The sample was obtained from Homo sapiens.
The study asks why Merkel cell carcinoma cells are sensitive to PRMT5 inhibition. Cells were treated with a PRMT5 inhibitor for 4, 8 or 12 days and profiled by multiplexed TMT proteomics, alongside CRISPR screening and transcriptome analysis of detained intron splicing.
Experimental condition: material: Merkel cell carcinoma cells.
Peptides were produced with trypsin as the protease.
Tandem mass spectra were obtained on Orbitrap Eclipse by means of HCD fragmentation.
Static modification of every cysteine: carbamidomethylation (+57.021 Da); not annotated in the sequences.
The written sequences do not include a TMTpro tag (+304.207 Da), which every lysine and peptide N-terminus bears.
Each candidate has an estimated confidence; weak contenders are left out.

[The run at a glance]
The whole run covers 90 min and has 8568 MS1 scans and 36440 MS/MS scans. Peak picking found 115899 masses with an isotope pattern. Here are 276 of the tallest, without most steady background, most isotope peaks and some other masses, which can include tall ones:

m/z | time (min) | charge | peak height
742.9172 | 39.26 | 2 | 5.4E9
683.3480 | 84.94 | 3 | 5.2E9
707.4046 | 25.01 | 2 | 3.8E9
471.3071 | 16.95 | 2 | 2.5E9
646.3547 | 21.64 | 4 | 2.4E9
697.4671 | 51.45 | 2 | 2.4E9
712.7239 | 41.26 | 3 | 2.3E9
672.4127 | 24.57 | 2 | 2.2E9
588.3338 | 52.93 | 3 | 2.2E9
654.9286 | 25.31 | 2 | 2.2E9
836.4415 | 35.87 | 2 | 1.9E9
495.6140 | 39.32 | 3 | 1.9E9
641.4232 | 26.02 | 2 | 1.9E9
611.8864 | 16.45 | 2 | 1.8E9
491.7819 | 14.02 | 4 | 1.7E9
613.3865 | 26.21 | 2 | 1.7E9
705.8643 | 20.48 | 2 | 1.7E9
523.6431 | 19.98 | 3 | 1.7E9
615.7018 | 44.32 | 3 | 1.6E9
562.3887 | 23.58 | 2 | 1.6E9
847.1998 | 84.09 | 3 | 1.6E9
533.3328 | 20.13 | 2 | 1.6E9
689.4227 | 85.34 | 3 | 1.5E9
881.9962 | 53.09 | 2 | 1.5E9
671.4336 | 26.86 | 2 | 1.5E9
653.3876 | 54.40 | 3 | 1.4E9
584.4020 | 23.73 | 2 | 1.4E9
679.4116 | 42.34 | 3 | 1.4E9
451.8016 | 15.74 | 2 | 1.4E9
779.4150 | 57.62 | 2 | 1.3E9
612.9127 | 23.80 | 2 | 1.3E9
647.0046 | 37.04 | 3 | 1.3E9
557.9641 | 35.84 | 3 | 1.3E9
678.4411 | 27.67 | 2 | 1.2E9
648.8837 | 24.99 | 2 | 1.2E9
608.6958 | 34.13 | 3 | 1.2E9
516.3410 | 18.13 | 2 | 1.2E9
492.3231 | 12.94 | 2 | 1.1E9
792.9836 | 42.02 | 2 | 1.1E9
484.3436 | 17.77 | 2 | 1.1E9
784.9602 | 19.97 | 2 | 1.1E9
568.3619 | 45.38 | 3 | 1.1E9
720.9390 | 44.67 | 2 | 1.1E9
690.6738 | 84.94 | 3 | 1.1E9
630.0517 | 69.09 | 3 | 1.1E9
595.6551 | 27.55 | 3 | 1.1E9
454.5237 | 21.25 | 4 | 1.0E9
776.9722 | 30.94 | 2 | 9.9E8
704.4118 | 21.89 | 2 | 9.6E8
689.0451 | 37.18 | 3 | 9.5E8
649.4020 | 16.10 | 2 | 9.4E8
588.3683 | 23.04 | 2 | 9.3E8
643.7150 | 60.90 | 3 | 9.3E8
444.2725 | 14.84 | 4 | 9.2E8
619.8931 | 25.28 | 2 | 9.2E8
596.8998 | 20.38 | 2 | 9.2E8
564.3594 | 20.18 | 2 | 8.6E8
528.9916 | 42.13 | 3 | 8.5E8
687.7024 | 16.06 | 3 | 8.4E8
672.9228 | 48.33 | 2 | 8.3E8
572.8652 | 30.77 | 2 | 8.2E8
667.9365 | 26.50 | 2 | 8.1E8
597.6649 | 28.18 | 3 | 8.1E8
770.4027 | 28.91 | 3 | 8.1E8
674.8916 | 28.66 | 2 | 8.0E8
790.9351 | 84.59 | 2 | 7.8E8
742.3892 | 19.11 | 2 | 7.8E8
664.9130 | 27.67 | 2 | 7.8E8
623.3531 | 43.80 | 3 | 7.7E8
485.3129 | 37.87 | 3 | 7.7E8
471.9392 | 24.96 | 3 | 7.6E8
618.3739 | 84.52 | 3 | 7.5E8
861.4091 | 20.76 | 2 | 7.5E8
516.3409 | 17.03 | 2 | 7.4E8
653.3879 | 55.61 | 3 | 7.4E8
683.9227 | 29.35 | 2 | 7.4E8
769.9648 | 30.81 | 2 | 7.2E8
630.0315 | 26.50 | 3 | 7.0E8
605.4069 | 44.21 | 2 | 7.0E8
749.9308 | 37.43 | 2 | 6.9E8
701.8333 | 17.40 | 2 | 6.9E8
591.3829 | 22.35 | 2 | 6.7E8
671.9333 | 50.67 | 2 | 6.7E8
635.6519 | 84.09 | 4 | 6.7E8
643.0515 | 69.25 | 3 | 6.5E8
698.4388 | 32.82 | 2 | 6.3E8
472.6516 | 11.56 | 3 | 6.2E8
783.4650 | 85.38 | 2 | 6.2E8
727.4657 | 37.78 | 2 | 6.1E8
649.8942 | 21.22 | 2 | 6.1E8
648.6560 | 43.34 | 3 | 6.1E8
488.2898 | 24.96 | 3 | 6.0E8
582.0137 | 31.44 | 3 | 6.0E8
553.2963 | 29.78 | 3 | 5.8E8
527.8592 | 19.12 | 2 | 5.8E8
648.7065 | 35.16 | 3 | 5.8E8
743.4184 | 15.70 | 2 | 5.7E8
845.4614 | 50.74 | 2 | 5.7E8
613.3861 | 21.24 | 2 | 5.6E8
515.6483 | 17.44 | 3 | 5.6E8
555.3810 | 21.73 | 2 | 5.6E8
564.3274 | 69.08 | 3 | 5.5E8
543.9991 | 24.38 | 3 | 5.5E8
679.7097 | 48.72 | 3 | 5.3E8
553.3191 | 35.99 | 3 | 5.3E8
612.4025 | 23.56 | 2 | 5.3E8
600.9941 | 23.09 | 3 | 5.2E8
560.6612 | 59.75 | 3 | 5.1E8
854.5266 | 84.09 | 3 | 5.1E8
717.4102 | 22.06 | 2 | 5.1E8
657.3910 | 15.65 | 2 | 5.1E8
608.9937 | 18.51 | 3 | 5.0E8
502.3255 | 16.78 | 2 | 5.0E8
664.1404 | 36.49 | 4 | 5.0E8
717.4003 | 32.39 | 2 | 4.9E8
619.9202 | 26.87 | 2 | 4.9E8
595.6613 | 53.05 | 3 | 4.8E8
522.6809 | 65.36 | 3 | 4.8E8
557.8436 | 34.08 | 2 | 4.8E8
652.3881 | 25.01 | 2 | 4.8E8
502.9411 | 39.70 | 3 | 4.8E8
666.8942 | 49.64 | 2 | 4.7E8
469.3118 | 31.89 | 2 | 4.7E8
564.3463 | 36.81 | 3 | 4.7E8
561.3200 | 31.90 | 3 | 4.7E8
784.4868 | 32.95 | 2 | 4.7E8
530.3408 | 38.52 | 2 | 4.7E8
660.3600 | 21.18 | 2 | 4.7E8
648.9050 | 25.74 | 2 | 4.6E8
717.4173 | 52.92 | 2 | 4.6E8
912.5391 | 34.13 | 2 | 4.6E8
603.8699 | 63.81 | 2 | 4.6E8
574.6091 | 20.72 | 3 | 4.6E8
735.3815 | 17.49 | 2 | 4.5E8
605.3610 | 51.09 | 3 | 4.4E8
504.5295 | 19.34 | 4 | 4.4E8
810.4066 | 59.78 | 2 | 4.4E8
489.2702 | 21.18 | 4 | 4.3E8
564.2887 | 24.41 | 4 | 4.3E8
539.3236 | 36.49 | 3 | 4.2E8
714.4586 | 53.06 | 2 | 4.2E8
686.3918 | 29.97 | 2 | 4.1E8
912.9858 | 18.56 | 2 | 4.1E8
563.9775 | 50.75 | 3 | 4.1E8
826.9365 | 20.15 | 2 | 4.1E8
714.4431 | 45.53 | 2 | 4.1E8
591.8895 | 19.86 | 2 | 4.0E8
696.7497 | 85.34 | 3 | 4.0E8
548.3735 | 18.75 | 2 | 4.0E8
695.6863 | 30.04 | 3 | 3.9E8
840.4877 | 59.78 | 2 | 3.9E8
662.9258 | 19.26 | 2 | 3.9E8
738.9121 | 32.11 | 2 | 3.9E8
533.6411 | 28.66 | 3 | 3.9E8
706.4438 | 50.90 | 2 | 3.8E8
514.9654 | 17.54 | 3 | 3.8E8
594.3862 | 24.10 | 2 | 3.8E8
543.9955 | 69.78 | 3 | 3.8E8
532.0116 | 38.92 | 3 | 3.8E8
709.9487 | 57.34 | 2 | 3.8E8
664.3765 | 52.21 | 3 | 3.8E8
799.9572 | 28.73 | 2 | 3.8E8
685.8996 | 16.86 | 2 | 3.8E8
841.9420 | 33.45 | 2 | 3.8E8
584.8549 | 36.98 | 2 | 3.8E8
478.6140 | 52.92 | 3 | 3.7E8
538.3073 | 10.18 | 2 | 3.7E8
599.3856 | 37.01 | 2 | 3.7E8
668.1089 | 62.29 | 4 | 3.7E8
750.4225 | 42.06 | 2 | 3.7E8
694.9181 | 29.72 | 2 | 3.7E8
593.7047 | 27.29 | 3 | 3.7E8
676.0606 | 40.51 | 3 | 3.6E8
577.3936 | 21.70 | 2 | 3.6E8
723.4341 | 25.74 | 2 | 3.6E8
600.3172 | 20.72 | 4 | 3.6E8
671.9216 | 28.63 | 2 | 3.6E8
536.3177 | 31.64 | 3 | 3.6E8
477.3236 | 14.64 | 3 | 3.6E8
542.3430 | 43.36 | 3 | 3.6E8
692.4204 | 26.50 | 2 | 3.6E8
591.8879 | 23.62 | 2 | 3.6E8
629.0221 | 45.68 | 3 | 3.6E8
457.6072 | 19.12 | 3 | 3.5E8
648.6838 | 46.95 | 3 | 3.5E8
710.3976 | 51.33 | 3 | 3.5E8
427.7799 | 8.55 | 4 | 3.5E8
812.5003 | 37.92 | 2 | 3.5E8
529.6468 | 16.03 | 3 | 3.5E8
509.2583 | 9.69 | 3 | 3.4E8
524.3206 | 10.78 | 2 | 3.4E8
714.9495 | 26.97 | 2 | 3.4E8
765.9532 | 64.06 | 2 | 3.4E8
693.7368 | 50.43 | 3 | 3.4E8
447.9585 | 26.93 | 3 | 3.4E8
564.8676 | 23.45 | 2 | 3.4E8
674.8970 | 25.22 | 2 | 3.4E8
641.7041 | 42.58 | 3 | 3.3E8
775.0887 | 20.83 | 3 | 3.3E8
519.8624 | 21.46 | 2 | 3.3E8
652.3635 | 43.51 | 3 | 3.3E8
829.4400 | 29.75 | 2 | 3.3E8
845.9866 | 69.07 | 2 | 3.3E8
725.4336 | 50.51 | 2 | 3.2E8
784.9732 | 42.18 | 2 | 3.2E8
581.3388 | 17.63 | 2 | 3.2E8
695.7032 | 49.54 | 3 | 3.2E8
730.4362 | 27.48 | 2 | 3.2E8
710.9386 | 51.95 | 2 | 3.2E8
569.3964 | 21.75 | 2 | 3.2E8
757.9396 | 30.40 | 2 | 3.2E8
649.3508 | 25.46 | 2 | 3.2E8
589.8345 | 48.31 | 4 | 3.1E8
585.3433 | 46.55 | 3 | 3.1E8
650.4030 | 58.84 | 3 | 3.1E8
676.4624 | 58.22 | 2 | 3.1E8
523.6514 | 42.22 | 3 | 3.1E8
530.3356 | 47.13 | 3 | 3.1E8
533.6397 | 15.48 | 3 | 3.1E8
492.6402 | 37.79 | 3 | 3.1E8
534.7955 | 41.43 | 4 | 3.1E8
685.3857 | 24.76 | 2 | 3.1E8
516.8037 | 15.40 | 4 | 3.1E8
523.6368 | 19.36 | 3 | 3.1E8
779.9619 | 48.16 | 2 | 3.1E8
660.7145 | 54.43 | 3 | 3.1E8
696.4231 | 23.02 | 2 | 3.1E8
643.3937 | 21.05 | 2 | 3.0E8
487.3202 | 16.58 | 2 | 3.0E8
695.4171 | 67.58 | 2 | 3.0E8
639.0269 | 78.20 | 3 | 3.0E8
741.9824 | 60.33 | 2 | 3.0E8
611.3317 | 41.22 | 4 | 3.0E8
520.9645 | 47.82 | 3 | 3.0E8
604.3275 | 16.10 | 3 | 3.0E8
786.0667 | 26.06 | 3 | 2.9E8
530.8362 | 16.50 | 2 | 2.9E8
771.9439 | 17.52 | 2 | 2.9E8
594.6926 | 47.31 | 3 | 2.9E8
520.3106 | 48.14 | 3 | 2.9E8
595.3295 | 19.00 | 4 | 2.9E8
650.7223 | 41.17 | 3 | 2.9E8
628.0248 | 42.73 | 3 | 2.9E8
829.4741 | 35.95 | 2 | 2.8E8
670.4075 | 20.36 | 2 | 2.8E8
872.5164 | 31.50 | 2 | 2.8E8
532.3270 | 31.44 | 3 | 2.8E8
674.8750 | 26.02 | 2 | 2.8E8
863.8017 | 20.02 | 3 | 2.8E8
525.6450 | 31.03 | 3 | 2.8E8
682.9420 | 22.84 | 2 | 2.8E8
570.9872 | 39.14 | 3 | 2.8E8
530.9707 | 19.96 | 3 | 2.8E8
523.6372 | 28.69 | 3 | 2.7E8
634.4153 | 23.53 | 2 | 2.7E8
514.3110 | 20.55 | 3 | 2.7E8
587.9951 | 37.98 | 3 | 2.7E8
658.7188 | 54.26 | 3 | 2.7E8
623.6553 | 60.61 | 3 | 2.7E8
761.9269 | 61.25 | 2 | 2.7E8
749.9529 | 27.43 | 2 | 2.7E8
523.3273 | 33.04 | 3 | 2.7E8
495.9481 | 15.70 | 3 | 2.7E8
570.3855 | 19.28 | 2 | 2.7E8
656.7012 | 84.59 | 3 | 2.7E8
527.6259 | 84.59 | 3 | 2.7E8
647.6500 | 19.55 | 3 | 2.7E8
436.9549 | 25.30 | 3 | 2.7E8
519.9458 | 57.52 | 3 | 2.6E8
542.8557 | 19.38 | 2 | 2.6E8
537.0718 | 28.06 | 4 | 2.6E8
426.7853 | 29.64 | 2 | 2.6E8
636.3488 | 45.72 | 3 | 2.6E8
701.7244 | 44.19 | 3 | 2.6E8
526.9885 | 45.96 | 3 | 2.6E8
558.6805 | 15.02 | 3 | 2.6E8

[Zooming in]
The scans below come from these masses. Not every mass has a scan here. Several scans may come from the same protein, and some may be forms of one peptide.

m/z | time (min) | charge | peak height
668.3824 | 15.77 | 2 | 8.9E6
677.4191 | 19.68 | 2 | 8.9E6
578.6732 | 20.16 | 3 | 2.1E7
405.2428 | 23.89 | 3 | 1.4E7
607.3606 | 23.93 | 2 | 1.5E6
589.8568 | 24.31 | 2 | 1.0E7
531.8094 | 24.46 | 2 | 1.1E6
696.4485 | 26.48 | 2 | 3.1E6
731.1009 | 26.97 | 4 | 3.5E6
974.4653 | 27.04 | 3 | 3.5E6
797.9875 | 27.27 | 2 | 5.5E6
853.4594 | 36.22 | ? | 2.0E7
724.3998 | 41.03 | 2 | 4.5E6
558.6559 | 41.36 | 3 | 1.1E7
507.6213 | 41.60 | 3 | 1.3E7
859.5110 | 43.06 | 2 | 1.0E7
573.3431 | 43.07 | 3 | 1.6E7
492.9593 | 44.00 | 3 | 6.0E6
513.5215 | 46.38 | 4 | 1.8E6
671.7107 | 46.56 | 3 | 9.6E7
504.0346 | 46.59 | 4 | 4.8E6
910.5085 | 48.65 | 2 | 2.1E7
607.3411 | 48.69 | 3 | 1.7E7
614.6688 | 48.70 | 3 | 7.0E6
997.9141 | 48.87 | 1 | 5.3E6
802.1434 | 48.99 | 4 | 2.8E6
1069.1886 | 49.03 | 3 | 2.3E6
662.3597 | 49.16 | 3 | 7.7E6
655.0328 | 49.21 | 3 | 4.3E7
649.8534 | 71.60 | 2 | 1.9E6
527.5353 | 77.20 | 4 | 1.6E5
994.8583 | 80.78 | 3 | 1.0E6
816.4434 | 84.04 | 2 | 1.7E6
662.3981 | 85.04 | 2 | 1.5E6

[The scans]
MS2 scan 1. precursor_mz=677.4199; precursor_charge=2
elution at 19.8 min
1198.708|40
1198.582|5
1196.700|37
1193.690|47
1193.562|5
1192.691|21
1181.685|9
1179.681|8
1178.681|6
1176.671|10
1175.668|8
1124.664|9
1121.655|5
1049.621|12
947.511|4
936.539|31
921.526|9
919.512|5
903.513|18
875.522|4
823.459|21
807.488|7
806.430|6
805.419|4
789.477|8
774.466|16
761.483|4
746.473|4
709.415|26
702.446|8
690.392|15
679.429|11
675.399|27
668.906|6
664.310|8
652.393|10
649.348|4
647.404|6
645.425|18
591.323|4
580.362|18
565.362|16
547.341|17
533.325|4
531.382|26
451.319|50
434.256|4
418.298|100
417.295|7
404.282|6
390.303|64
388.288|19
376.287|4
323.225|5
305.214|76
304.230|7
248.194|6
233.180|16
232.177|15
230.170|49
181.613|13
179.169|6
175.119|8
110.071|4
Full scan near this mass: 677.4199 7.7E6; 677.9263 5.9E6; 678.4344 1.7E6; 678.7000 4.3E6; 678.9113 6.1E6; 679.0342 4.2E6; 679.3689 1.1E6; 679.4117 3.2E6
First choice: ILNGSNK
Confidence: 99%
Alternative assignments: none in contention
From: Protein sel-1 homolog 1 (SEL1L, Q9UBV2)
Fragment matches: b1 (418.298); cleaved tag (305.214); a1 (390.303); y1 (451.319); y6 (936.539); b2 (531.382); y4 (709.415); y5 (823.459); b3 (645.425); b6 (903.513); y2 (565.362); y3 (652.393); b4 (702.446); b5 (789.477); precursor-NH3++ (668.906); y5-NH3 (806.430); y6-NH3 (919.512); a5 (761.483); a6 (875.522)

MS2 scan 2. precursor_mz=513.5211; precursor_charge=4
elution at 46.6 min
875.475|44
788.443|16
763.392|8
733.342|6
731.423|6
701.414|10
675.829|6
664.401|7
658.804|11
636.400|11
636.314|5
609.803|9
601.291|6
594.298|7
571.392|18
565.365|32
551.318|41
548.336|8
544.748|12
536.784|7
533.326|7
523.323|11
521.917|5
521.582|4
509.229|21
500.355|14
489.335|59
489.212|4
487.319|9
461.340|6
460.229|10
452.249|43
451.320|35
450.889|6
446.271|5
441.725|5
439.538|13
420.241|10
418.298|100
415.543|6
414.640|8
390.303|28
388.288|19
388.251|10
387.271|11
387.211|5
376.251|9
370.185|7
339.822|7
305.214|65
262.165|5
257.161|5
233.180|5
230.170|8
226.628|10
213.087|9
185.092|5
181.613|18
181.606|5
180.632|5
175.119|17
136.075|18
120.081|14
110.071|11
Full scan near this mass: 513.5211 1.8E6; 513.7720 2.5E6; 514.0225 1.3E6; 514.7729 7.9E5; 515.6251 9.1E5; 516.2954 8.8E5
First choice: LAPDYDALDVANK + a calcium ion in place of two protons (+37.947 Da) (site open)
Confidence: 90%
Alternative assignments: none in contention
From: Large ribosomal subunit protein uL23 (RPL23A, P62750)
Fragment matches: b1 (418.298); cleaved tag (305.214); b2 (489.335); y1 (451.320); y2 (565.365); a1 (390.303); imm. Y (136.075); y3 (636.400); b4 (701.414); y2-NH3 (548.336); y8++ (594.298); y7++ (536.784); a2 (461.340); y9++ (675.829); y10++ (733.342)

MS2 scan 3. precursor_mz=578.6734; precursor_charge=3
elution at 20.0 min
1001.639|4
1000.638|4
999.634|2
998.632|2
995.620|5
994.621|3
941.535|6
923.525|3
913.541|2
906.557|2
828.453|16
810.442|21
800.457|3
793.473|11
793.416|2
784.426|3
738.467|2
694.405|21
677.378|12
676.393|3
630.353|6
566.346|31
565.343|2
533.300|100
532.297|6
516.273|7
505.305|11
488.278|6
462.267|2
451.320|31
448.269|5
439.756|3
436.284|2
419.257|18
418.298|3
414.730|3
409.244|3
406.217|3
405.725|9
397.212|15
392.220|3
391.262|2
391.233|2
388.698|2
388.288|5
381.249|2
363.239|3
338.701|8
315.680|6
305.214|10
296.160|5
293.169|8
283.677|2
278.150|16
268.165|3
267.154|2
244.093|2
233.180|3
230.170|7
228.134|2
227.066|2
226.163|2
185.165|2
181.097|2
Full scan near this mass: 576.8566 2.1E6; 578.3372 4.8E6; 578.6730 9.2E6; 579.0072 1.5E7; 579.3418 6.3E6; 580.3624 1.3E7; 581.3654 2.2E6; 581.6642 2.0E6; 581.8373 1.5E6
First choice: NNPPTIVQDK
Confidence: 99%
Alternative assignments: none in contention
From: TOM1-like protein 2 (TOM1L2, Q6ZVM7)
Fragment matches: b2 (533.300); y2 (566.346); y1 (451.320); b5-H2O (810.442); y3 (694.405); b1 (419.257); b5 (828.453); int PPT-H2O (278.150); y3-NH3 (677.378); a2 (505.305); y4 (793.473); cleaved tag (305.214); y3-H2O++ (338.701); b2-NH3 (516.273); b6 (941.535); b3 (630.353); int PPT (296.160); y3-H2O (676.393); a5 (800.457); b6-H2O (923.525); int PPTI (409.244); int VQ (228.134); a6 (913.541); y1++ (226.163); y2++ (283.677); a1 (391.262); int QD (244.093); y5 (906.557)

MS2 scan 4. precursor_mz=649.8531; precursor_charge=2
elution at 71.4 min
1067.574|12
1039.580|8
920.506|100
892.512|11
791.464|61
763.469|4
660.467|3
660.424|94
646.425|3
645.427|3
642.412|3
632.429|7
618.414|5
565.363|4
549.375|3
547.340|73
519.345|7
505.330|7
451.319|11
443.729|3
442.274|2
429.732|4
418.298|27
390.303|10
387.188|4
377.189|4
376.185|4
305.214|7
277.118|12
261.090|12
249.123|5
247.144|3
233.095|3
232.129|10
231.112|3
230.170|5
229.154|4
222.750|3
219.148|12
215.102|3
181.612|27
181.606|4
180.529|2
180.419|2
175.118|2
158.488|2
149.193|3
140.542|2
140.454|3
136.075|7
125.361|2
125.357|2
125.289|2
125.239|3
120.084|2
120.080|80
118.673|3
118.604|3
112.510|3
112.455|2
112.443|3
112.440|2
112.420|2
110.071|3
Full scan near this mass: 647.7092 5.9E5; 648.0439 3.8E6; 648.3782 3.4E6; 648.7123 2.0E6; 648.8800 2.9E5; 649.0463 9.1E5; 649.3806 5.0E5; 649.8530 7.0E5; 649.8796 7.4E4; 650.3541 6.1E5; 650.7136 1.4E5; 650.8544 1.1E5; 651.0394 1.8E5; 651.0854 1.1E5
First choice: LEIMEFVN
Confidence: 95%
Alternative assignments: none in contention
From: Mitochondrial inner membrane m-AAA protease component AFG3L2 (AFG3L2, Q9Y4W6)
Fragment matches: b5 (920.506); b3 (660.424); imm. F (120.080); b2 (547.340); b4 (791.464); b1 (418.298); int ME (261.090); int FV-CO (219.148); b6 (1067.574); int EF (277.118); a5 (892.512); a1 (390.303); y2 (232.129); a6 (1039.580); cleaved tag (305.214); a3 (632.429); a2 (519.345); int EF-CO (249.123); a4 (763.469); int EFV (376.185); y2-NH3 (215.102); int FV (247.144); int ME-CO (233.095); b3-H2O (642.412)

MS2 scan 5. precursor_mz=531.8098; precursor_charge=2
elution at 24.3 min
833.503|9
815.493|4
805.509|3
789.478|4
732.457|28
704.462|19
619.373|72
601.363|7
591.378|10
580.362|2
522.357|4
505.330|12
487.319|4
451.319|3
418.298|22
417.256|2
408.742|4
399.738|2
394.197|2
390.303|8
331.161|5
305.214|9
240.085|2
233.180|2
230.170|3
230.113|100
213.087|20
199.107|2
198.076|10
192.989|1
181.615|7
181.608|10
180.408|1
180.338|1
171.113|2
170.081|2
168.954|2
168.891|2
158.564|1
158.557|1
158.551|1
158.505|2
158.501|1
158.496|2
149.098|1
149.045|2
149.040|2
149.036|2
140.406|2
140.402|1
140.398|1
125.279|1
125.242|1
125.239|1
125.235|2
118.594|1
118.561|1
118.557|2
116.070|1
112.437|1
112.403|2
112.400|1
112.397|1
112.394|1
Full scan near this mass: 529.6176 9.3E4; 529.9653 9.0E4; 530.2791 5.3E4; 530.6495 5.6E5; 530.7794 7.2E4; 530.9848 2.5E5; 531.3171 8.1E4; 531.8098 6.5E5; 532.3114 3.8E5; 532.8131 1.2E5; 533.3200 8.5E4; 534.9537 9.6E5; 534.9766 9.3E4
First choice: LSNITPN
Confidence: 90%
Alternative assignments: none in contention
From: Zinc finger BED domain-containing protein 5 (ZBED5, Q49AG3)
Fragment matches: y2 (230.113); b3 (619.373); b4 (732.457); b1 (418.298); y2-NH3 (213.087); a4 (704.462); b2 (505.330); a3 (591.378); b5 (833.503); cleaved tag (305.214); a1 (390.303); b3-H2O (601.363); y3 (331.161); b2-H2O (487.319); b5-H2O (815.493); a5 (805.509); int TP-CO (171.113); int TP (199.107)

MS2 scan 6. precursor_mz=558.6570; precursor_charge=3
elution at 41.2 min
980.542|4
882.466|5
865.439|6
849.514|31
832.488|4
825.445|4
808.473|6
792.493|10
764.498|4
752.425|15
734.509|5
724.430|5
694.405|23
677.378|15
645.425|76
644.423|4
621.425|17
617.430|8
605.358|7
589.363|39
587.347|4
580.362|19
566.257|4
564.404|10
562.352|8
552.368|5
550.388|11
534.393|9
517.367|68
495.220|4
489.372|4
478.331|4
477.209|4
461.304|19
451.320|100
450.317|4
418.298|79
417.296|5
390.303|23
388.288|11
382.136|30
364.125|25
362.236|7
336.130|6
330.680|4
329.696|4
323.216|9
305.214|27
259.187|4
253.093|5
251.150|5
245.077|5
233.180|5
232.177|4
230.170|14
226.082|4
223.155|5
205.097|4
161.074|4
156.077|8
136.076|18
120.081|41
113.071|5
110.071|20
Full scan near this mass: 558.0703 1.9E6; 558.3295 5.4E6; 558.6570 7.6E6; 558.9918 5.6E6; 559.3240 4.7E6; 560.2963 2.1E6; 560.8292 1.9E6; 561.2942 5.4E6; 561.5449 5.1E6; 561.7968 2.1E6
First choice: IVQFGMNEK
Confidence: 99%
Alternative assignments: none in contention
From: Mitochondrial inner membrane m-AAA protease component AFG3L2 (AFG3L2, Q9Y4W6)
Fragment matches: y1 (451.320); b1 (418.298); b3 (645.425); b2 (517.367); imm. F (120.081); b5 (849.514); cleaved tag (305.214); y3 (694.405); a1 (390.303); y2 (580.362); y3-NH3 (677.378); b4 (792.493); y2-H2O (562.352); a3 (617.430); y5-NH3 (865.439); y5 (882.466); a2 (489.372); a4 (764.498); b5-NH3 (832.488); int FG (205.097); y4 (825.445)

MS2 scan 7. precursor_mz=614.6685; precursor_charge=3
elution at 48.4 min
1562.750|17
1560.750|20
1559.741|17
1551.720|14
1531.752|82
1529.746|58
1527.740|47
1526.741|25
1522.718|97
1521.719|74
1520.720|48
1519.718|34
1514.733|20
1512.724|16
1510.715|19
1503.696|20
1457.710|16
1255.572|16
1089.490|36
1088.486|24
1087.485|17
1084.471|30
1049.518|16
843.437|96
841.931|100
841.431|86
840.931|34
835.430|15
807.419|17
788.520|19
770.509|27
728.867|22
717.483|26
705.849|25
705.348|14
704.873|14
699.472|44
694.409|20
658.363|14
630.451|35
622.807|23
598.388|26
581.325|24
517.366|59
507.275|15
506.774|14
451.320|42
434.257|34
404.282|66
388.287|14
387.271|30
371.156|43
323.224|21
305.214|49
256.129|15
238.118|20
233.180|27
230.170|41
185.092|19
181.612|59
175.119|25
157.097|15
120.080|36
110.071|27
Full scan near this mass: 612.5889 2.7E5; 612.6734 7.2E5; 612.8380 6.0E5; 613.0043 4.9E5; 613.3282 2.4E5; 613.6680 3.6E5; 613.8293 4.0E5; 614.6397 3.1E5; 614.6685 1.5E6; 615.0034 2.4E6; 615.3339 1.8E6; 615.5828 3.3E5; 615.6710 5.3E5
First choice: EFLVAGGEDFK with a sodium ion in place of a proton (+21.982 Da); the site is not settled
Confidence: 40%
Alternative assignments: none in contention
From: Isoform 2 of Serine-threonine kinase receptor-associated protein (STRAP, Q9Y3F4-2) (or a close relative), if the peptide is right
Fragment matches: cleaved tag (305.214); y1 (451.320); imm. F (120.080); b1 (434.257); y2 (598.388); b2 (581.325); b3 (694.409); y7 (1049.518); y10++ (704.873)

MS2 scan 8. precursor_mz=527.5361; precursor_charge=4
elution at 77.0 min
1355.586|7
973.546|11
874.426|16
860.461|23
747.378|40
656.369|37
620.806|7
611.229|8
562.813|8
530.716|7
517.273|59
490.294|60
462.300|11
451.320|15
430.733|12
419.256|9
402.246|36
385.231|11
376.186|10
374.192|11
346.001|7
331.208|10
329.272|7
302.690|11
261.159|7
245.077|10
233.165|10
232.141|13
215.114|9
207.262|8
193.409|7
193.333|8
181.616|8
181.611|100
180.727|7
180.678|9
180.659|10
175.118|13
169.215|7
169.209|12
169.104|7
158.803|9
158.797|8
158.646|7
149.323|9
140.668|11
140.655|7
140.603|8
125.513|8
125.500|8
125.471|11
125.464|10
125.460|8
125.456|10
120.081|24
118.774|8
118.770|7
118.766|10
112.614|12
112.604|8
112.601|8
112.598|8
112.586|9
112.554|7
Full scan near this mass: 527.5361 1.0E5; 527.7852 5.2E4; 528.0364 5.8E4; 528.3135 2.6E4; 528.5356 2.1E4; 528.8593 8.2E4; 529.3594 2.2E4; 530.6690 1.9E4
First choice: NAPCILFIDEIDAVGR
Confidence: 99%
Alternative assignments: none in contention
From: Mitochondrial inner membrane m-AAA protease component AFG3L2 (AFG3L2, Q9Y4W6)
Fragment matches: b2 (490.294); y5 (517.273); b4 (747.378); y4 (402.246); imm. F (120.081); b5 (860.461); y8 (874.426); y2 (232.141); y1 (175.118); b6 (973.546); a2 (462.300); y3 (331.208); int FID (376.186); y2-NH3 (215.114); b1 (419.256)

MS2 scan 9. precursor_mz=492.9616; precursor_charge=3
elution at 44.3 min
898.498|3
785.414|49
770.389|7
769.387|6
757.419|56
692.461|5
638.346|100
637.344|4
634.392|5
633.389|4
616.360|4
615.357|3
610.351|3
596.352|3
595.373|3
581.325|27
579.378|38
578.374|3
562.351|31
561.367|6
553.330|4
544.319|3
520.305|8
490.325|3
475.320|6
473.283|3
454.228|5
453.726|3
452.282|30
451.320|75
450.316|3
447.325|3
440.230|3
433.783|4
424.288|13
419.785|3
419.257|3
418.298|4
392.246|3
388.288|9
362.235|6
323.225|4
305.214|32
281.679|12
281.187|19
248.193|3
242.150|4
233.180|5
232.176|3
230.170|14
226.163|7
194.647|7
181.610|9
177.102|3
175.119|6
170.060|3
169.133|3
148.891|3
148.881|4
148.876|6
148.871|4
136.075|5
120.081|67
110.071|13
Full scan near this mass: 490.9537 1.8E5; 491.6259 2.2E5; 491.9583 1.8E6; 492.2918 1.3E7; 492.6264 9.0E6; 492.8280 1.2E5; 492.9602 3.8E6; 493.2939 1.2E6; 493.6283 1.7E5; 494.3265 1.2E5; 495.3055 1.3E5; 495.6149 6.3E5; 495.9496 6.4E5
First choice: FEGFIQK
Confidence: 98%
Alternative assignments: none in contention
From: Mitochondrial 10-formyltetrahydrofolate dehydrogenase (ALDH1L2, Q3SY69)
Fragment matches: b3 (638.346); y1 (451.320); imm. F (120.081); a4 (757.419); b4 (785.414); y2 (579.378); cleaved tag (305.214); y2-NH3 (562.351); b1 (452.282); b2 (581.325); a1 (424.288); y2-NH3++ (281.679); y1++ (226.163); y2-H2O (561.367); y3 (692.461); a2 (553.330); int IQ (242.150); b5 (898.498); a3 (610.351)

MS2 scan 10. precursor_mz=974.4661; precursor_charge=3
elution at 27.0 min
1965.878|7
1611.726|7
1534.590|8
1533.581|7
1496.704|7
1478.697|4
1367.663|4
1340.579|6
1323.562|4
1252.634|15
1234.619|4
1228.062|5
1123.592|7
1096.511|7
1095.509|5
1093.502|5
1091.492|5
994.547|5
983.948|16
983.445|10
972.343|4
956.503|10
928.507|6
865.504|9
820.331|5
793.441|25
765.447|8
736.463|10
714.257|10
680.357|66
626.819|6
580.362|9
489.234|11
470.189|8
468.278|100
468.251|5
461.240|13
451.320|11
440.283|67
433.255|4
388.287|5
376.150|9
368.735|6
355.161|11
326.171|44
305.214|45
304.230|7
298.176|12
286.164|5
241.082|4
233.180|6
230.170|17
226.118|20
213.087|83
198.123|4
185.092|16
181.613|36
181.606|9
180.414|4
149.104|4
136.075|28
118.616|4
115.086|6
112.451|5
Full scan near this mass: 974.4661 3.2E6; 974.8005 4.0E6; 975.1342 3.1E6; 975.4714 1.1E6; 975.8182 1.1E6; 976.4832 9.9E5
First choice: YPDLYPQEDEDEEEEREK
Confidence: 99%
Alternative assignments: none in contention
From: Mitochondrial intermembrane space import and assembly protein 40 (CHCHD4, Q8N4Q1)
Fragment matches: b1 (468.278); int PD (213.087); a1 (440.283); b3 (680.357); cleaved tag (305.214); int PDL (326.171); imm. Y (136.075); b4 (793.441); int PQ (226.118); y13++ iso1 (983.948); int PD-CO (185.092); y7 (1252.634); int PQE (355.161); y1 (451.320); int PDLY (489.234); y13++ (983.445); y3 (736.463); b5 (956.503); int PQEDED (714.257); y4 (865.504); y2 (580.362); int PQED (470.189); a4 (765.447); y6 (1123.592); y9 (1496.704); y10 (1611.726); y13 (1965.878); a5 (928.507); y3++ (368.735); y7++ (626.819); y5 (994.547); y4++ (433.255); y8 (1367.663); int PQ-CO (198.123); y7-H2O (1234.619); y9-H2O (1478.697)

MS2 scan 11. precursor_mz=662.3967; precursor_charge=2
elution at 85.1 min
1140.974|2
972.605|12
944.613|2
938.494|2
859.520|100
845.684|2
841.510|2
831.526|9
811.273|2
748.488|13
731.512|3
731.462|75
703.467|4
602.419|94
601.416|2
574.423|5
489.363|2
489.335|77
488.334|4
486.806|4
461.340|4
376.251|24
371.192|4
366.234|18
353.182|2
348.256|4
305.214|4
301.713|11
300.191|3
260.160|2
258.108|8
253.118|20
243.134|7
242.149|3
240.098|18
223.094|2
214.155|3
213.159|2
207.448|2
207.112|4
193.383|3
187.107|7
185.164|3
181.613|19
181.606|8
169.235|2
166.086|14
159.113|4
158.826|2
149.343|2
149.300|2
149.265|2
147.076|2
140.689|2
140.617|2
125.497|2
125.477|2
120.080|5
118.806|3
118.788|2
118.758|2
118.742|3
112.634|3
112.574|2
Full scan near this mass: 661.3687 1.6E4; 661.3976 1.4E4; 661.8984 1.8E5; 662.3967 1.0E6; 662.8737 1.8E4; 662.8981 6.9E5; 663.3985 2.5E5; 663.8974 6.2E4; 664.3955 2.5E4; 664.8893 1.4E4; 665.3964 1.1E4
First choice: ALLEQLVSF
Confidence: 99%
Alternative assignments: none in contention
From: Nuclear receptor coactivator 1 (NCOA1, Q15788)
Fragment matches: b5 (859.520); b3 (602.419); b2 (489.335); b4 (731.462); b1 (376.251); y2 (253.118); int EQ-H2O (240.098); y1 (166.086); b6 (972.605); a5 (831.526); int EQ (258.108); int LE (243.134); int VS (187.107); a3 (574.423); imm. F (120.080); a4 (703.467); cleaved tag (305.214); a2 (461.340); int VS-CO (159.113); int LEQ (371.192); a1 (348.256); int QL-CO (214.155); int LV-CO (185.164); int LVS (300.191); int QL (242.149); int LV (213.159); a6 (944.613); b5-H2O (841.510); int LEQ-H2O (353.182)

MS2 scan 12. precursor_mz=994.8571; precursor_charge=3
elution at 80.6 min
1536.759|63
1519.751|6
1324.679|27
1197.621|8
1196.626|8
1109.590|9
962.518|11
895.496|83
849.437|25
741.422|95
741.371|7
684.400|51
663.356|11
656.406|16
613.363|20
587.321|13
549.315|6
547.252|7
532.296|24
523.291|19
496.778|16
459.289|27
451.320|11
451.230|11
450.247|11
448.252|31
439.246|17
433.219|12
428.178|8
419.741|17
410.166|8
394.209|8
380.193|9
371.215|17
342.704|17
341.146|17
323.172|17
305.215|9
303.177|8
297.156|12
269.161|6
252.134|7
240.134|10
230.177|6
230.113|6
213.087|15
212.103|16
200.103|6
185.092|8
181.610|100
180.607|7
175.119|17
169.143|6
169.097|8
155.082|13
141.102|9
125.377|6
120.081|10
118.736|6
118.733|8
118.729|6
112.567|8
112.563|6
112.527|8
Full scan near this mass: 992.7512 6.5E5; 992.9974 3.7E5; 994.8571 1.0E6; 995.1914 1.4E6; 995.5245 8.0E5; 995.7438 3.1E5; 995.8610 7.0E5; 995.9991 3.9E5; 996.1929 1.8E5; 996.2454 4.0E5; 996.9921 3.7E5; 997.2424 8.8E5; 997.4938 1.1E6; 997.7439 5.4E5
First choice: PGPGAGPGPAAGAALPDQSFLWNVFQR
Confidence: 99%
Alternative assignments: none in contention
From: Programmed cell death protein 6 (PDCD6, O75340)
Fragment matches: b6 (741.422); b8 (895.496); y12 (1536.759); b5 (684.400); b2 (459.289); y10 (1324.679); y6 (849.437); b4 (613.363); int PDQ (341.146); y1 (175.119); int PGPA (323.172); a5 (656.406); int GPG (212.103); int PD (213.087); int GP (155.082); int GPAA (297.156); y3-NH3 (433.219); y3 (450.247); int PGPAAG (451.230); y5 (663.356); y7 (962.518); imm. F (120.081); int PAA (240.134); y8 (1109.590); int PA-CO (141.102); cleaved tag (305.215); int PGAGP (380.193); int PDQS (428.178); y9 iso1 (1197.621); int PGPAA (394.209); y9 (1196.626); y2 (303.177); int PD-CO (185.092); int PA (169.097); int PGP (252.134); int AAG (200.103); y4 (549.315)

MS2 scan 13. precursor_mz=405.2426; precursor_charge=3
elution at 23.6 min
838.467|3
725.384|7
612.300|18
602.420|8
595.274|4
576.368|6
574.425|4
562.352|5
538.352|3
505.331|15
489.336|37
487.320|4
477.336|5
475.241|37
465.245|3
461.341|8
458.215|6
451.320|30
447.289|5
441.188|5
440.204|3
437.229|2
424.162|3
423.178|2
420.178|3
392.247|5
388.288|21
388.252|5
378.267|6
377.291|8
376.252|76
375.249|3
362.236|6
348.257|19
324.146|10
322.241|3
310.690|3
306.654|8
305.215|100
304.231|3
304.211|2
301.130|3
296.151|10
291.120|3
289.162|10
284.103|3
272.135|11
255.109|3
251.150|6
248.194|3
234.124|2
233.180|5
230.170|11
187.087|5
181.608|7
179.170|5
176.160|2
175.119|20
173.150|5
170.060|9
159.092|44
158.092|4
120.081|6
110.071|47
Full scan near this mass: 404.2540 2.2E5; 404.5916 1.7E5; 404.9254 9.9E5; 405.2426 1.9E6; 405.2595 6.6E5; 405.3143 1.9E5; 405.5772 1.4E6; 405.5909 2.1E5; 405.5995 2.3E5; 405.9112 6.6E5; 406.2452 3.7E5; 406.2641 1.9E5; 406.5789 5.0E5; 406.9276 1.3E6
First choice: ALLHWNR
Confidence: 99%
Alternative assignments: none in contention
From: Protein sel-1 homolog 1 (SEL1L, Q9UBV2)
Fragment matches: cleaved tag (305.215); b1 (376.252); imm. H (110.071); imm. W (159.092); b2 (489.336); y3 (475.241); y1 (175.119); a1 (348.257); y4 (612.300); y2-NH3 (272.135); int HW-CO (296.151); y2 (289.162); int HW (324.146); b3 (602.420); a2 (461.341); y4++ (306.654); y5 (725.384); y3-NH3 (458.215); int LH (251.150); y1-NH3 (158.092); y4-NH3 (595.274); a3 (574.425); y6 (838.467); int WN (301.130); int LHW (437.229)

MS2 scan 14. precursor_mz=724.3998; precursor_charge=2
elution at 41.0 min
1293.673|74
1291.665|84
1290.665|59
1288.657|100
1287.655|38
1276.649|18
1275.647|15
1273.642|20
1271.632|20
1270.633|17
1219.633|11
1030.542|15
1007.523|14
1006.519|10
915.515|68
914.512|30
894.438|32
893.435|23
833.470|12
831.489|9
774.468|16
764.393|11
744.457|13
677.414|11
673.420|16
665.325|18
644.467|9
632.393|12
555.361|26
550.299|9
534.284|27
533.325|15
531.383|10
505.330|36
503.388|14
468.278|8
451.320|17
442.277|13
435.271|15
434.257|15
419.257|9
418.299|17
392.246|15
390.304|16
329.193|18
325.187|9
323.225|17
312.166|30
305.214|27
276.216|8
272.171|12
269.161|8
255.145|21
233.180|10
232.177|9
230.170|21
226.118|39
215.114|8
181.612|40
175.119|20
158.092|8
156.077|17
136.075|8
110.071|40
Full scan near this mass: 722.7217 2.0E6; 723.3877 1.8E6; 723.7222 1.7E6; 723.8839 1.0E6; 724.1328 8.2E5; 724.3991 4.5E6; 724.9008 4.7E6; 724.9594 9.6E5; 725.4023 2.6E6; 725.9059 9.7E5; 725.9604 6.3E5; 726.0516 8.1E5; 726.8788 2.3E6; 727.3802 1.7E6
First choice: NDMVELLGPR
Confidence: 99%
Alternative assignments: none in contention
From: Mitochondrial inner membrane m-AAA protease component AFG3L2 (AFG3L2, Q9Y4W6)
Fragment matches: y8 (914.512); y3-NH3 (312.166); cleaved tag (305.214); b2 (534.284); y5 (555.361); b5 (893.435); y2-NH3 (255.145); y1 (175.119); y3 (329.193); b3 (665.325); y4 (442.277); y2 (272.171); b4 (764.393); b6 (1006.519); b1 (419.257); y1-NH3 (158.092)

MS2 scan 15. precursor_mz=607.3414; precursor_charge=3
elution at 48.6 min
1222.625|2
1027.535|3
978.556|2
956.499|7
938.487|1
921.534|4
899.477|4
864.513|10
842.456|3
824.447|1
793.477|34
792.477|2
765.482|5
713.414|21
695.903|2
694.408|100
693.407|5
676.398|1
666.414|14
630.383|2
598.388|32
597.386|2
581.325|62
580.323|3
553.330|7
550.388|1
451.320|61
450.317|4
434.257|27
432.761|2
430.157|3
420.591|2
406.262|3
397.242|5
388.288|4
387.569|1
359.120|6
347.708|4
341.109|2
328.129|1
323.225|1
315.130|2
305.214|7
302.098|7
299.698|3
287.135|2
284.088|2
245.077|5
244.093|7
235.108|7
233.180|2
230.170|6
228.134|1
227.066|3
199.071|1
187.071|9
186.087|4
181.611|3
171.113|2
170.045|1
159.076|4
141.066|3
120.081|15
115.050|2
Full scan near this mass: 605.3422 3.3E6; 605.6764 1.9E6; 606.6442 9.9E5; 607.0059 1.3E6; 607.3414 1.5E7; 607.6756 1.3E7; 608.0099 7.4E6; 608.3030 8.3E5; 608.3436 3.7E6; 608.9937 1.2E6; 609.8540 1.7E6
First choice: EFLVAGGEDFK
Confidence: 99%
Alternative assignments: none in contention
From: Isoform 2 of Serine-threonine kinase receptor-associated protein (STRAP, Q9Y3F4-2) (or a close relative)
Fragment matches: b3 (694.408); b2 (581.325); y1 (451.320); b4 (793.477); y2 (598.388); b1 (434.257); y3 (713.414); imm. F (120.081); a3 (666.414); b5 (864.513); int GE (187.071); cleaved tag (305.214); a2 (553.330); int GGE (244.093); y6 (956.499); int GED (302.098); int GGED (359.120); int ED (245.077); a4 (765.482); b6 (921.534); y5 (899.477); int AGG (186.087); int GE-CO (159.076); int ED-H2O (227.066); y7 (1027.535); y4 (842.456); y2++ (299.698); a1 (406.262); int GG (115.050); b7 (978.556); int GED-H2O (284.088); int AGGE (315.130); b9 (1222.625); int VA (171.113); b3-H2O (676.398); int VAG (228.134); y4-H2O (824.447); y6-H2O (938.487)

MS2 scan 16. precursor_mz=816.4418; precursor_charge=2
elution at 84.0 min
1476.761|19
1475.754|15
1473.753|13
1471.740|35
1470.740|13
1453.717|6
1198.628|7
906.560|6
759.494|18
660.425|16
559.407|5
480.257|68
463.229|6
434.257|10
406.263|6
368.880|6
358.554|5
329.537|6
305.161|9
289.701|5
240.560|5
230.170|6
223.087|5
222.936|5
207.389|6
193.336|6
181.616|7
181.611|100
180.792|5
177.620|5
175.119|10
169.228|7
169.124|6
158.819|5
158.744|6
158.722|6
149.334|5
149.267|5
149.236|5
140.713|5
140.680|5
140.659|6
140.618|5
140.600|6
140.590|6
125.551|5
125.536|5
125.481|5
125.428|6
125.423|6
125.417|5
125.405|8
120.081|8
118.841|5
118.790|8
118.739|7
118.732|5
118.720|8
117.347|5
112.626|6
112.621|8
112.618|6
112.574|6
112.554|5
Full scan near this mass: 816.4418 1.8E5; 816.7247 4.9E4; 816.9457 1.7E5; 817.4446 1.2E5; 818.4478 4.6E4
First choice: ELLVFMDSAFR
Confidence: 98%
Alternative assignments: none in contention
From: Zinc finger BED domain-containing protein 5 (ZBED5, Q49AG3)
Fragment matches: y4 (480.257); b4 (759.494); b3 (660.425); b1 (434.257); y1 (175.119); y2-NH3 (305.161); imm. F (120.081); y10 (1198.628); b5 (906.560); y4-NH3 (463.229); a1 (406.263)

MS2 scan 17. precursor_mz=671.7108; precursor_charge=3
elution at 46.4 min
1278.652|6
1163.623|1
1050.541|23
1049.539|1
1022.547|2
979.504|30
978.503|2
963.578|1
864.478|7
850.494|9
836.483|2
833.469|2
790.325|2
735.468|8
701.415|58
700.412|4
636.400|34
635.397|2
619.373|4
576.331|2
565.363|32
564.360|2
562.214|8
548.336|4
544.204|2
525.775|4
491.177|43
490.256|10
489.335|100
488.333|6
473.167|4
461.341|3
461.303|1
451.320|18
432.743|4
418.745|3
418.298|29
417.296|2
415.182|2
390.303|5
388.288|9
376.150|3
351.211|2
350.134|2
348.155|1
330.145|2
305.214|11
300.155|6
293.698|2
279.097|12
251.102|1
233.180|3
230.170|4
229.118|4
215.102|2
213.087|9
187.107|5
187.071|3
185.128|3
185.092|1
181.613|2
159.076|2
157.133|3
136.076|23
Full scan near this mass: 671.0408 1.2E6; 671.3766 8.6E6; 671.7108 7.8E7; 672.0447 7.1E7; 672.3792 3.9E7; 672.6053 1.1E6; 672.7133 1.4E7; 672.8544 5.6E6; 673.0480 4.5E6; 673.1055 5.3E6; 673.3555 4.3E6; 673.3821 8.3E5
Compared with scan 2, this peptide measures about 37.94 Da lighter. Shared peaks include scan 2's b1, b2, b4, y1, y2 and y3.
First choice: LAPDYDALDVANK
Confidence: 99%
Alternative assignments: none in contention
From: Large ribosomal subunit protein uL23 (RPL23A, P62750)
Fragment matches: b2 (489.335); b4 (701.415); int PDYD (491.177); y3 (636.400); y2 (565.363); b6 (979.504); b1 (418.298); b7 (1050.541); imm. Y (136.076); y1 (451.320); int DY (279.097); cleaved tag (305.214); int PD (213.087); y5 (850.494); int PDYDA (562.214); y4 (735.468); b5 (864.478); b9 (1278.652); int DAL (300.155); int DV-CO (187.107); a1 (390.303); y3-NH3 (619.373); y2-NH3 (548.336); int LD (229.118); int PDY (376.150); int AL-CO (157.133); int AL (185.128); a2 (461.341); int DA (187.071); int YDA (350.134); int DV (215.102); int DALD (415.182); int DA-CO (159.076); a5 (836.483); a7 (1022.547); y5-NH3 (833.469); int DY-CO (251.102); b8 (1163.623); y6 (963.578); int PD-CO (185.092)

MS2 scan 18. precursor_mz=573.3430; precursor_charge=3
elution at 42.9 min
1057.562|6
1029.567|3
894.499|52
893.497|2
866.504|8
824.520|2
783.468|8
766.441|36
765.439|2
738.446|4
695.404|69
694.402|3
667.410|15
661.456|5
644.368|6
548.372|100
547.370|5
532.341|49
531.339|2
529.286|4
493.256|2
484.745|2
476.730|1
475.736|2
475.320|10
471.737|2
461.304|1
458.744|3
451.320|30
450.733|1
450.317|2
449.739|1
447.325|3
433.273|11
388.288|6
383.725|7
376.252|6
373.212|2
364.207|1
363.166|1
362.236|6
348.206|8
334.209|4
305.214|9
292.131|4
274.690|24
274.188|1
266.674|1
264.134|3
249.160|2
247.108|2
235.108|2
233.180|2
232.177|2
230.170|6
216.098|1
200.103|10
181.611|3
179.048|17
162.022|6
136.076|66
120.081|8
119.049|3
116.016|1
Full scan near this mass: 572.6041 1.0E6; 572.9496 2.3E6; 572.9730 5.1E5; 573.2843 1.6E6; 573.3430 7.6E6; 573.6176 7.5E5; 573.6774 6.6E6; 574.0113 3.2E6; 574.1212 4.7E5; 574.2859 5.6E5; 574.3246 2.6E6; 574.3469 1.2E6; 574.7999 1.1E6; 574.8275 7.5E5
First choice: GLGYAQYLPK
Confidence: 99%
Alternative assignments: none in contention
From: Mitochondrial inner membrane m-AAA protease component AFG3L2 (AFG3L2, Q9Y4W6)
Fragment matches: y2 (548.372); b4 (695.404); imm. Y (136.076); b6 (894.499); b3 (532.341); b5 (766.441); y1 (451.320); y2++ (274.690); a4 (667.410); b2 (475.320); int AQ (200.103); cleaved tag (305.214); a6 (866.504); b1 (362.236); b7 (1057.562); y3 (661.456); int QY (292.131); a5 (738.446); a7 (1029.567); a2 (447.325); int QY-CO (264.134); y4 (824.520); int YA (235.108); int YAQ (363.166)

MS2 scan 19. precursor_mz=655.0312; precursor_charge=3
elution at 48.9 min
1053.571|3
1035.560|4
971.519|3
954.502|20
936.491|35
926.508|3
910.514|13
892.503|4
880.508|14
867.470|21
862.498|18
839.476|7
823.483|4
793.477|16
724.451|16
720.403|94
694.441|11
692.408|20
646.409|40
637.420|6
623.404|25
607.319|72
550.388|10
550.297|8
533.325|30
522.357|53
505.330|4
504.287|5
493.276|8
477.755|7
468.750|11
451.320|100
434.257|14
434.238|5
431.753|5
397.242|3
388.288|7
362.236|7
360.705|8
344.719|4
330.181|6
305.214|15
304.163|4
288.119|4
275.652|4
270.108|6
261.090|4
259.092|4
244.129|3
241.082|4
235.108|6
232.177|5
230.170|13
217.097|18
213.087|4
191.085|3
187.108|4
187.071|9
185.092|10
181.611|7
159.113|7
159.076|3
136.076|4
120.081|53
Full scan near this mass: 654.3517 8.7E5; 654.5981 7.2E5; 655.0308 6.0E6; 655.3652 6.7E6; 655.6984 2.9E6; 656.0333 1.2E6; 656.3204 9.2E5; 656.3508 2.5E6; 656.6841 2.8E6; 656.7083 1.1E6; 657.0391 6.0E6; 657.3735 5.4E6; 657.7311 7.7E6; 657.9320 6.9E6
First choice: GMGGLFSVGETTAK
Confidence: 99%
Alternative assignments: none in contention
From: Mitochondrial inner membrane m-AAA protease component AFG3L2 (AFG3L2, Q9Y4W6)
Fragment matches: y1 (451.320); b5 (720.403); b4 (607.319); imm. F (120.081); y2 (522.357); b7-H2O (936.491); y3 (623.404); b6 (867.470); a5 (692.408); b7 (954.502); int FS-H2O (217.097); y4 (724.451); cleaved tag (305.214); y6 (910.514); int GE (187.071); b2 (493.276); b3 (550.297); int SV-CO (159.113); b1 (362.236); a6 (839.476); int FS (235.108); int GET-H2O (270.108); int SV (187.108); y2-NH3 (505.330); b8-H2O (1035.560); int GET (288.119); y6-H2O (892.503); b8 (1053.571); int GE-CO (159.076); a7 (926.508); int SVG (244.129)

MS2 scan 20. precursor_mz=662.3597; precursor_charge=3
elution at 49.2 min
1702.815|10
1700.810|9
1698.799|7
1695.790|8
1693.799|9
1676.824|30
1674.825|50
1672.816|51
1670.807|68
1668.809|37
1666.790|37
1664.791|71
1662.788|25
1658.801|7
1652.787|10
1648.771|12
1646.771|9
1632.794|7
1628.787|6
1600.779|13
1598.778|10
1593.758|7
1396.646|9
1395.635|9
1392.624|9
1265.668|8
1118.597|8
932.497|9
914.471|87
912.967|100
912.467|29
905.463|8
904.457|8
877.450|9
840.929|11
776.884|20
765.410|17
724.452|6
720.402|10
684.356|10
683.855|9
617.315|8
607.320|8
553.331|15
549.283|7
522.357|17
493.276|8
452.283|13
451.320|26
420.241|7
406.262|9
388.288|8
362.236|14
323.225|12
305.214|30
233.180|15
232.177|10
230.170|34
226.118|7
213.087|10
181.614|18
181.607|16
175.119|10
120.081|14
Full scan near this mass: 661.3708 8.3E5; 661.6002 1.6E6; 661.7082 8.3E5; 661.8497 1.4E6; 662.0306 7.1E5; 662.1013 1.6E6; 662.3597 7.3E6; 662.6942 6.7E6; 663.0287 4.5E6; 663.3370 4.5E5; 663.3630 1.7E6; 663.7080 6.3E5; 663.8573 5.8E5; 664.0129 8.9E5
Against scan 19, the neutral mass is about 21.99 Da heavier. The peaks in common include scan 19's b1, b2, b4, b5, y1, y2 and y4. Moved by the same mass: scan 19's y6 to 932.497.
First choice: GMGGLFSVGETTAK with a sodium ion in place of a proton (+21.982 Da); the site is not settled
Confidence: 75%
Alternative assignments: none in contention
From: Mitochondrial inner membrane m-AAA protease component AFG3L2 (AFG3L2, Q9Y4W6), if the peptide is right
Fragment matches: cleaved tag (305.214); y1 (451.320); y2 (522.357); b1 (362.236); imm. F (120.081); b5 (720.402); y6 (932.497); b4 (607.320); b2 (493.276); y9 (1265.668); y8 (1118.597); y4 (724.452)

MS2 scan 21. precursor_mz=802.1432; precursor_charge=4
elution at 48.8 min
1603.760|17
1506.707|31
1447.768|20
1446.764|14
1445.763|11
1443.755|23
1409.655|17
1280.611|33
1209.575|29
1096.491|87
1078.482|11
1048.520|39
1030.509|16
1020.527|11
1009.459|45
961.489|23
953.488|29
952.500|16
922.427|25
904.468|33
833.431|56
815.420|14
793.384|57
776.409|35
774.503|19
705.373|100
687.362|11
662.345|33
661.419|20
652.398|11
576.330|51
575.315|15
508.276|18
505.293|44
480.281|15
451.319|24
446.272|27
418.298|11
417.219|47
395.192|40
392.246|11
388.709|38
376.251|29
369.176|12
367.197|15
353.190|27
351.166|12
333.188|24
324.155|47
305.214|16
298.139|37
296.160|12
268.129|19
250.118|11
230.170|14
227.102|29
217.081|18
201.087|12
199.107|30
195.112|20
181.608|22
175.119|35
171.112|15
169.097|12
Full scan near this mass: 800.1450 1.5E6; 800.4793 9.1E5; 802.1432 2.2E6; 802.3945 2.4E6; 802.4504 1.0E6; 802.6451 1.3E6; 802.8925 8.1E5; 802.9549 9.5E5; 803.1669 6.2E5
First choice: AEAEAGAGSPTSTPAPPEALSSEMSELSAR
Confidence: 99%
Alternative assignments: none in contention
From: Calmodulin-regulated spectrin-associated protein 3 (CAMSAP3, Q9P1Y5)
Fragment matches: b4 (705.373); y10 (1096.491); y7 (793.384); b6 (833.431); b3 (576.330); int PPE (324.155); y9 (1009.459); b2 (505.293); int APPE (395.192); b9 (1048.520); int PEA (298.139); y1 (175.119); b5 (776.409); y6 (662.345); b7 (904.468); y12 (1280.611); y14 (1506.707); int PT (199.107); y11 (1209.575); int PE (227.102); b1 (376.251); y4 (446.272); y8 (922.427); y3 (333.188); b8 (961.489); int PP (195.112); int SE (217.081); int PPEAL (508.276); y15 (1603.760); y13 (1409.655); cleaved tag (305.214); b9-H2O (1030.509); int PT-CO (171.112); int TPAP (367.197); y5 (575.315); b6-H2O (815.420); int PA (169.097); int EA (201.087); a9 (1020.527); y10-H2O (1078.482); b4-H2O (687.362)

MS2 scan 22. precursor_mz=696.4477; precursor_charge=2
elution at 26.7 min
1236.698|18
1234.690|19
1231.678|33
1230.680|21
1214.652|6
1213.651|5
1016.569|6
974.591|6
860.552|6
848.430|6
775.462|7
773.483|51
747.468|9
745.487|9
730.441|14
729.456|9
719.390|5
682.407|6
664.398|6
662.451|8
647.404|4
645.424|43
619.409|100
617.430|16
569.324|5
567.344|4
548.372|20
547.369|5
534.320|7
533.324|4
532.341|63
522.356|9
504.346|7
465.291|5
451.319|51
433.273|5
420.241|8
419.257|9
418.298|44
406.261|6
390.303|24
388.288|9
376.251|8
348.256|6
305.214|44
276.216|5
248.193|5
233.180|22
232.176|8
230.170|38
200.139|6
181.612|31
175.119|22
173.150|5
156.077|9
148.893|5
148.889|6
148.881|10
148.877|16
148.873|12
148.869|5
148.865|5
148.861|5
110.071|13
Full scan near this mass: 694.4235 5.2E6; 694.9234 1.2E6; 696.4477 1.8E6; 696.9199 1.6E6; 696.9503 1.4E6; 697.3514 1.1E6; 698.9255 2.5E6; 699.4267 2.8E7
First choice: LNIQPAK
Confidence: 99%
Alternative assignments: none in contention
From: Nuclear receptor coactivator 1 (NCOA1, Q15788)
Fragment matches: y3 (619.409); b2 (532.341); y1 (451.319); b4 (773.483); b1 (418.298); cleaved tag (305.214); b3 (645.424); a1 (390.303); a3 (617.430); y4-NH3 (730.441); a4 (745.487); y4-H2O (729.456); y2 (522.356); y4 (747.468); a2 (504.346); y6 (974.591); y5 (860.552)

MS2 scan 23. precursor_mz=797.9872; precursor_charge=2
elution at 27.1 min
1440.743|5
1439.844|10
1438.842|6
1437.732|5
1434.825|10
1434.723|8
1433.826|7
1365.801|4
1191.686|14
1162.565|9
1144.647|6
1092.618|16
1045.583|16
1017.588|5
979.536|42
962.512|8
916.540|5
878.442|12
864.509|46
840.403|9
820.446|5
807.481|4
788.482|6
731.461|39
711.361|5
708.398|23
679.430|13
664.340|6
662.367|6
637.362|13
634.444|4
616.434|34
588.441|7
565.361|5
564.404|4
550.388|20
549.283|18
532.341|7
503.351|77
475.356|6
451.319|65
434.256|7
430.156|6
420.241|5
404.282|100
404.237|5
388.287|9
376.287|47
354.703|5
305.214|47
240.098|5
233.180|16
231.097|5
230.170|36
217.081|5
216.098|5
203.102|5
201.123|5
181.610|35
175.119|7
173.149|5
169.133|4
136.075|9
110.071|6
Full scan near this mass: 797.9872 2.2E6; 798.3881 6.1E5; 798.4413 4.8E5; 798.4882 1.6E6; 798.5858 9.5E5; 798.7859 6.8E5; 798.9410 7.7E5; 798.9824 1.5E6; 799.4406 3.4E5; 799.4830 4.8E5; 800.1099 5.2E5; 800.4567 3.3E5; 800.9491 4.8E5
First choice: VVLGDQDLK
Confidence: 55%
Alternative assignments: VVLDGQDLK, 45%
The order of two neighbouring residues is in doubt.
From: Factor VII-activating protease (HABP2, Q14520), if the peptide is right
Fragment matches (first sequence): b1 (404.282); b2 (503.351); y1 (451.319); cleaved tag (305.214); a1 (376.287); y6 (979.536); b3 (616.434); y7 (1092.618); y8 (1191.686); y3 (679.430); y6-NH3 (962.512); a3 (588.441); a2 (475.356); b5 (788.482); b8 (1144.647); b6 (916.540); y4 (807.481); y2 (564.404)

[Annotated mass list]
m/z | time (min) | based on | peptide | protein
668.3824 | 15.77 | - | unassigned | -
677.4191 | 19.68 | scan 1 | ILNGSNK | SEL1L
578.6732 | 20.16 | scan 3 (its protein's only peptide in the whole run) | NNPPTIVQDK | TOM1L2 (rests on one peptide)
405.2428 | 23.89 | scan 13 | ALLHWNR | SEL1L
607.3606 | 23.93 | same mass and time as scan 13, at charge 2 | ALLHWNR | SEL1L
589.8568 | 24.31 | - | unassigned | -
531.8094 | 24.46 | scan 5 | LSNITPN | ZBED5
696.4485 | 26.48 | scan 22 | LNIQPAK | NCOA1
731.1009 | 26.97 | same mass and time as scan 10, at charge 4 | YPDLYPQEDEDEEEEREK | CHCHD4
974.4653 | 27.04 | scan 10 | YPDLYPQEDEDEEEEREK | CHCHD4
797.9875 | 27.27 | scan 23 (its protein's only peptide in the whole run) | VVLGDQDLK (uncertain) | HABP2, if the peptide is right (rests on one peptide)
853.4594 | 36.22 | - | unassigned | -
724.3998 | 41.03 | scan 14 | NDMVELLGPR | AFG3L2
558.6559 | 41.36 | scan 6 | IVQFGMNEK | AFG3L2
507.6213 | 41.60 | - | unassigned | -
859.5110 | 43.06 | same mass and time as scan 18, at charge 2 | GLGYAQYLPK | AFG3L2
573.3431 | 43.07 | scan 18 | GLGYAQYLPK | AFG3L2
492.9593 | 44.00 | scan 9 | FEGFIQK | ALDH1L2
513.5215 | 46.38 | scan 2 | LAPDYDALDVANK with a calcium ion in place of two protons (+37.947 Da) (unlocalised) | RPL23A
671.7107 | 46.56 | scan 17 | LAPDYDALDVANK | RPL23A
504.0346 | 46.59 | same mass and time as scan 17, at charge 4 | LAPDYDALDVANK | RPL23A
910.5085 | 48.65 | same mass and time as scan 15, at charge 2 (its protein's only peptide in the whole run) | EFLVAGGEDFK | STRAP (or a close relative) (rests on one peptide)
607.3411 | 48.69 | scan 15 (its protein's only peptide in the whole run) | EFLVAGGEDFK | STRAP (or a close relative) (rests on one peptide)
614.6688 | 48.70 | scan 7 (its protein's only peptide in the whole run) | EFLVAGGEDFK with a sodium ion in place of a proton (+21.982 Da) (unlocalised) (only a guess) | STRAP (or a close relative), if the peptide is right (rests on one peptide)
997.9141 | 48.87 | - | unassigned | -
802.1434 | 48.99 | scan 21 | AEAEAGAGSPTSTPAPPEALSSEMSELSAR | CAMSAP3
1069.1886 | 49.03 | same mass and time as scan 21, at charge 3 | AEAEAGAGSPTSTPAPPEALSSEMSELSAR | CAMSAP3
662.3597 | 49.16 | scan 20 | GMGGLFSVGETTAK plus a sodium ion in place of a proton (+21.982 Da), site not determined (uncertain) | AFG3L2, if the peptide is right
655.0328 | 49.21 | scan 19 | GMGGLFSVGETTAK | AFG3L2
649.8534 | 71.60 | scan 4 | LEIMEFVN | AFG3L2
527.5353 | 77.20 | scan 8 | NAPCILFIDEIDAVGR | AFG3L2
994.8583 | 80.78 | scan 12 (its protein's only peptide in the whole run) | PGPGAGPGPAAGAALPDQSFLWNVFQR | PDCD6 (rests on one peptide)
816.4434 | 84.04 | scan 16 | ELLVFMDSAFR | ZBED5
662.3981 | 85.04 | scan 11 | ALLEQLVSF | NCOA1

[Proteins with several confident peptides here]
- Scans 1 and 13: 2 peptides of Protein sel-1 homolog 1 (SEL1L, Q9UBV2). These scans cover residues 193-199 and 614-620 of its 794 residues.
- Scans 4, 6, 8, 14, 18 and 19: 6 peptides of Mitochondrial inner membrane m-AAA protease component AFG3L2 (AFG3L2, Q9Y4W6). These scans cover residues 284-297, 318-325, 399-414, 602-611, 661-669 and 739-748 of its 797 residues. Scan 20 may belong here too.
- Scans 5 and 16: 2 peptides of Zinc finger BED domain-containing protein 5 (ZBED5, Q49AG3). These scans cover residues 450-460 and 672-678 of its 693 residues.
- Scans 11 and 22: 2 peptides of Nuclear receptor coactivator 1 (NCOA1, Q15788). These scans cover residues 573-579 and 931-939 of its 1441 residues.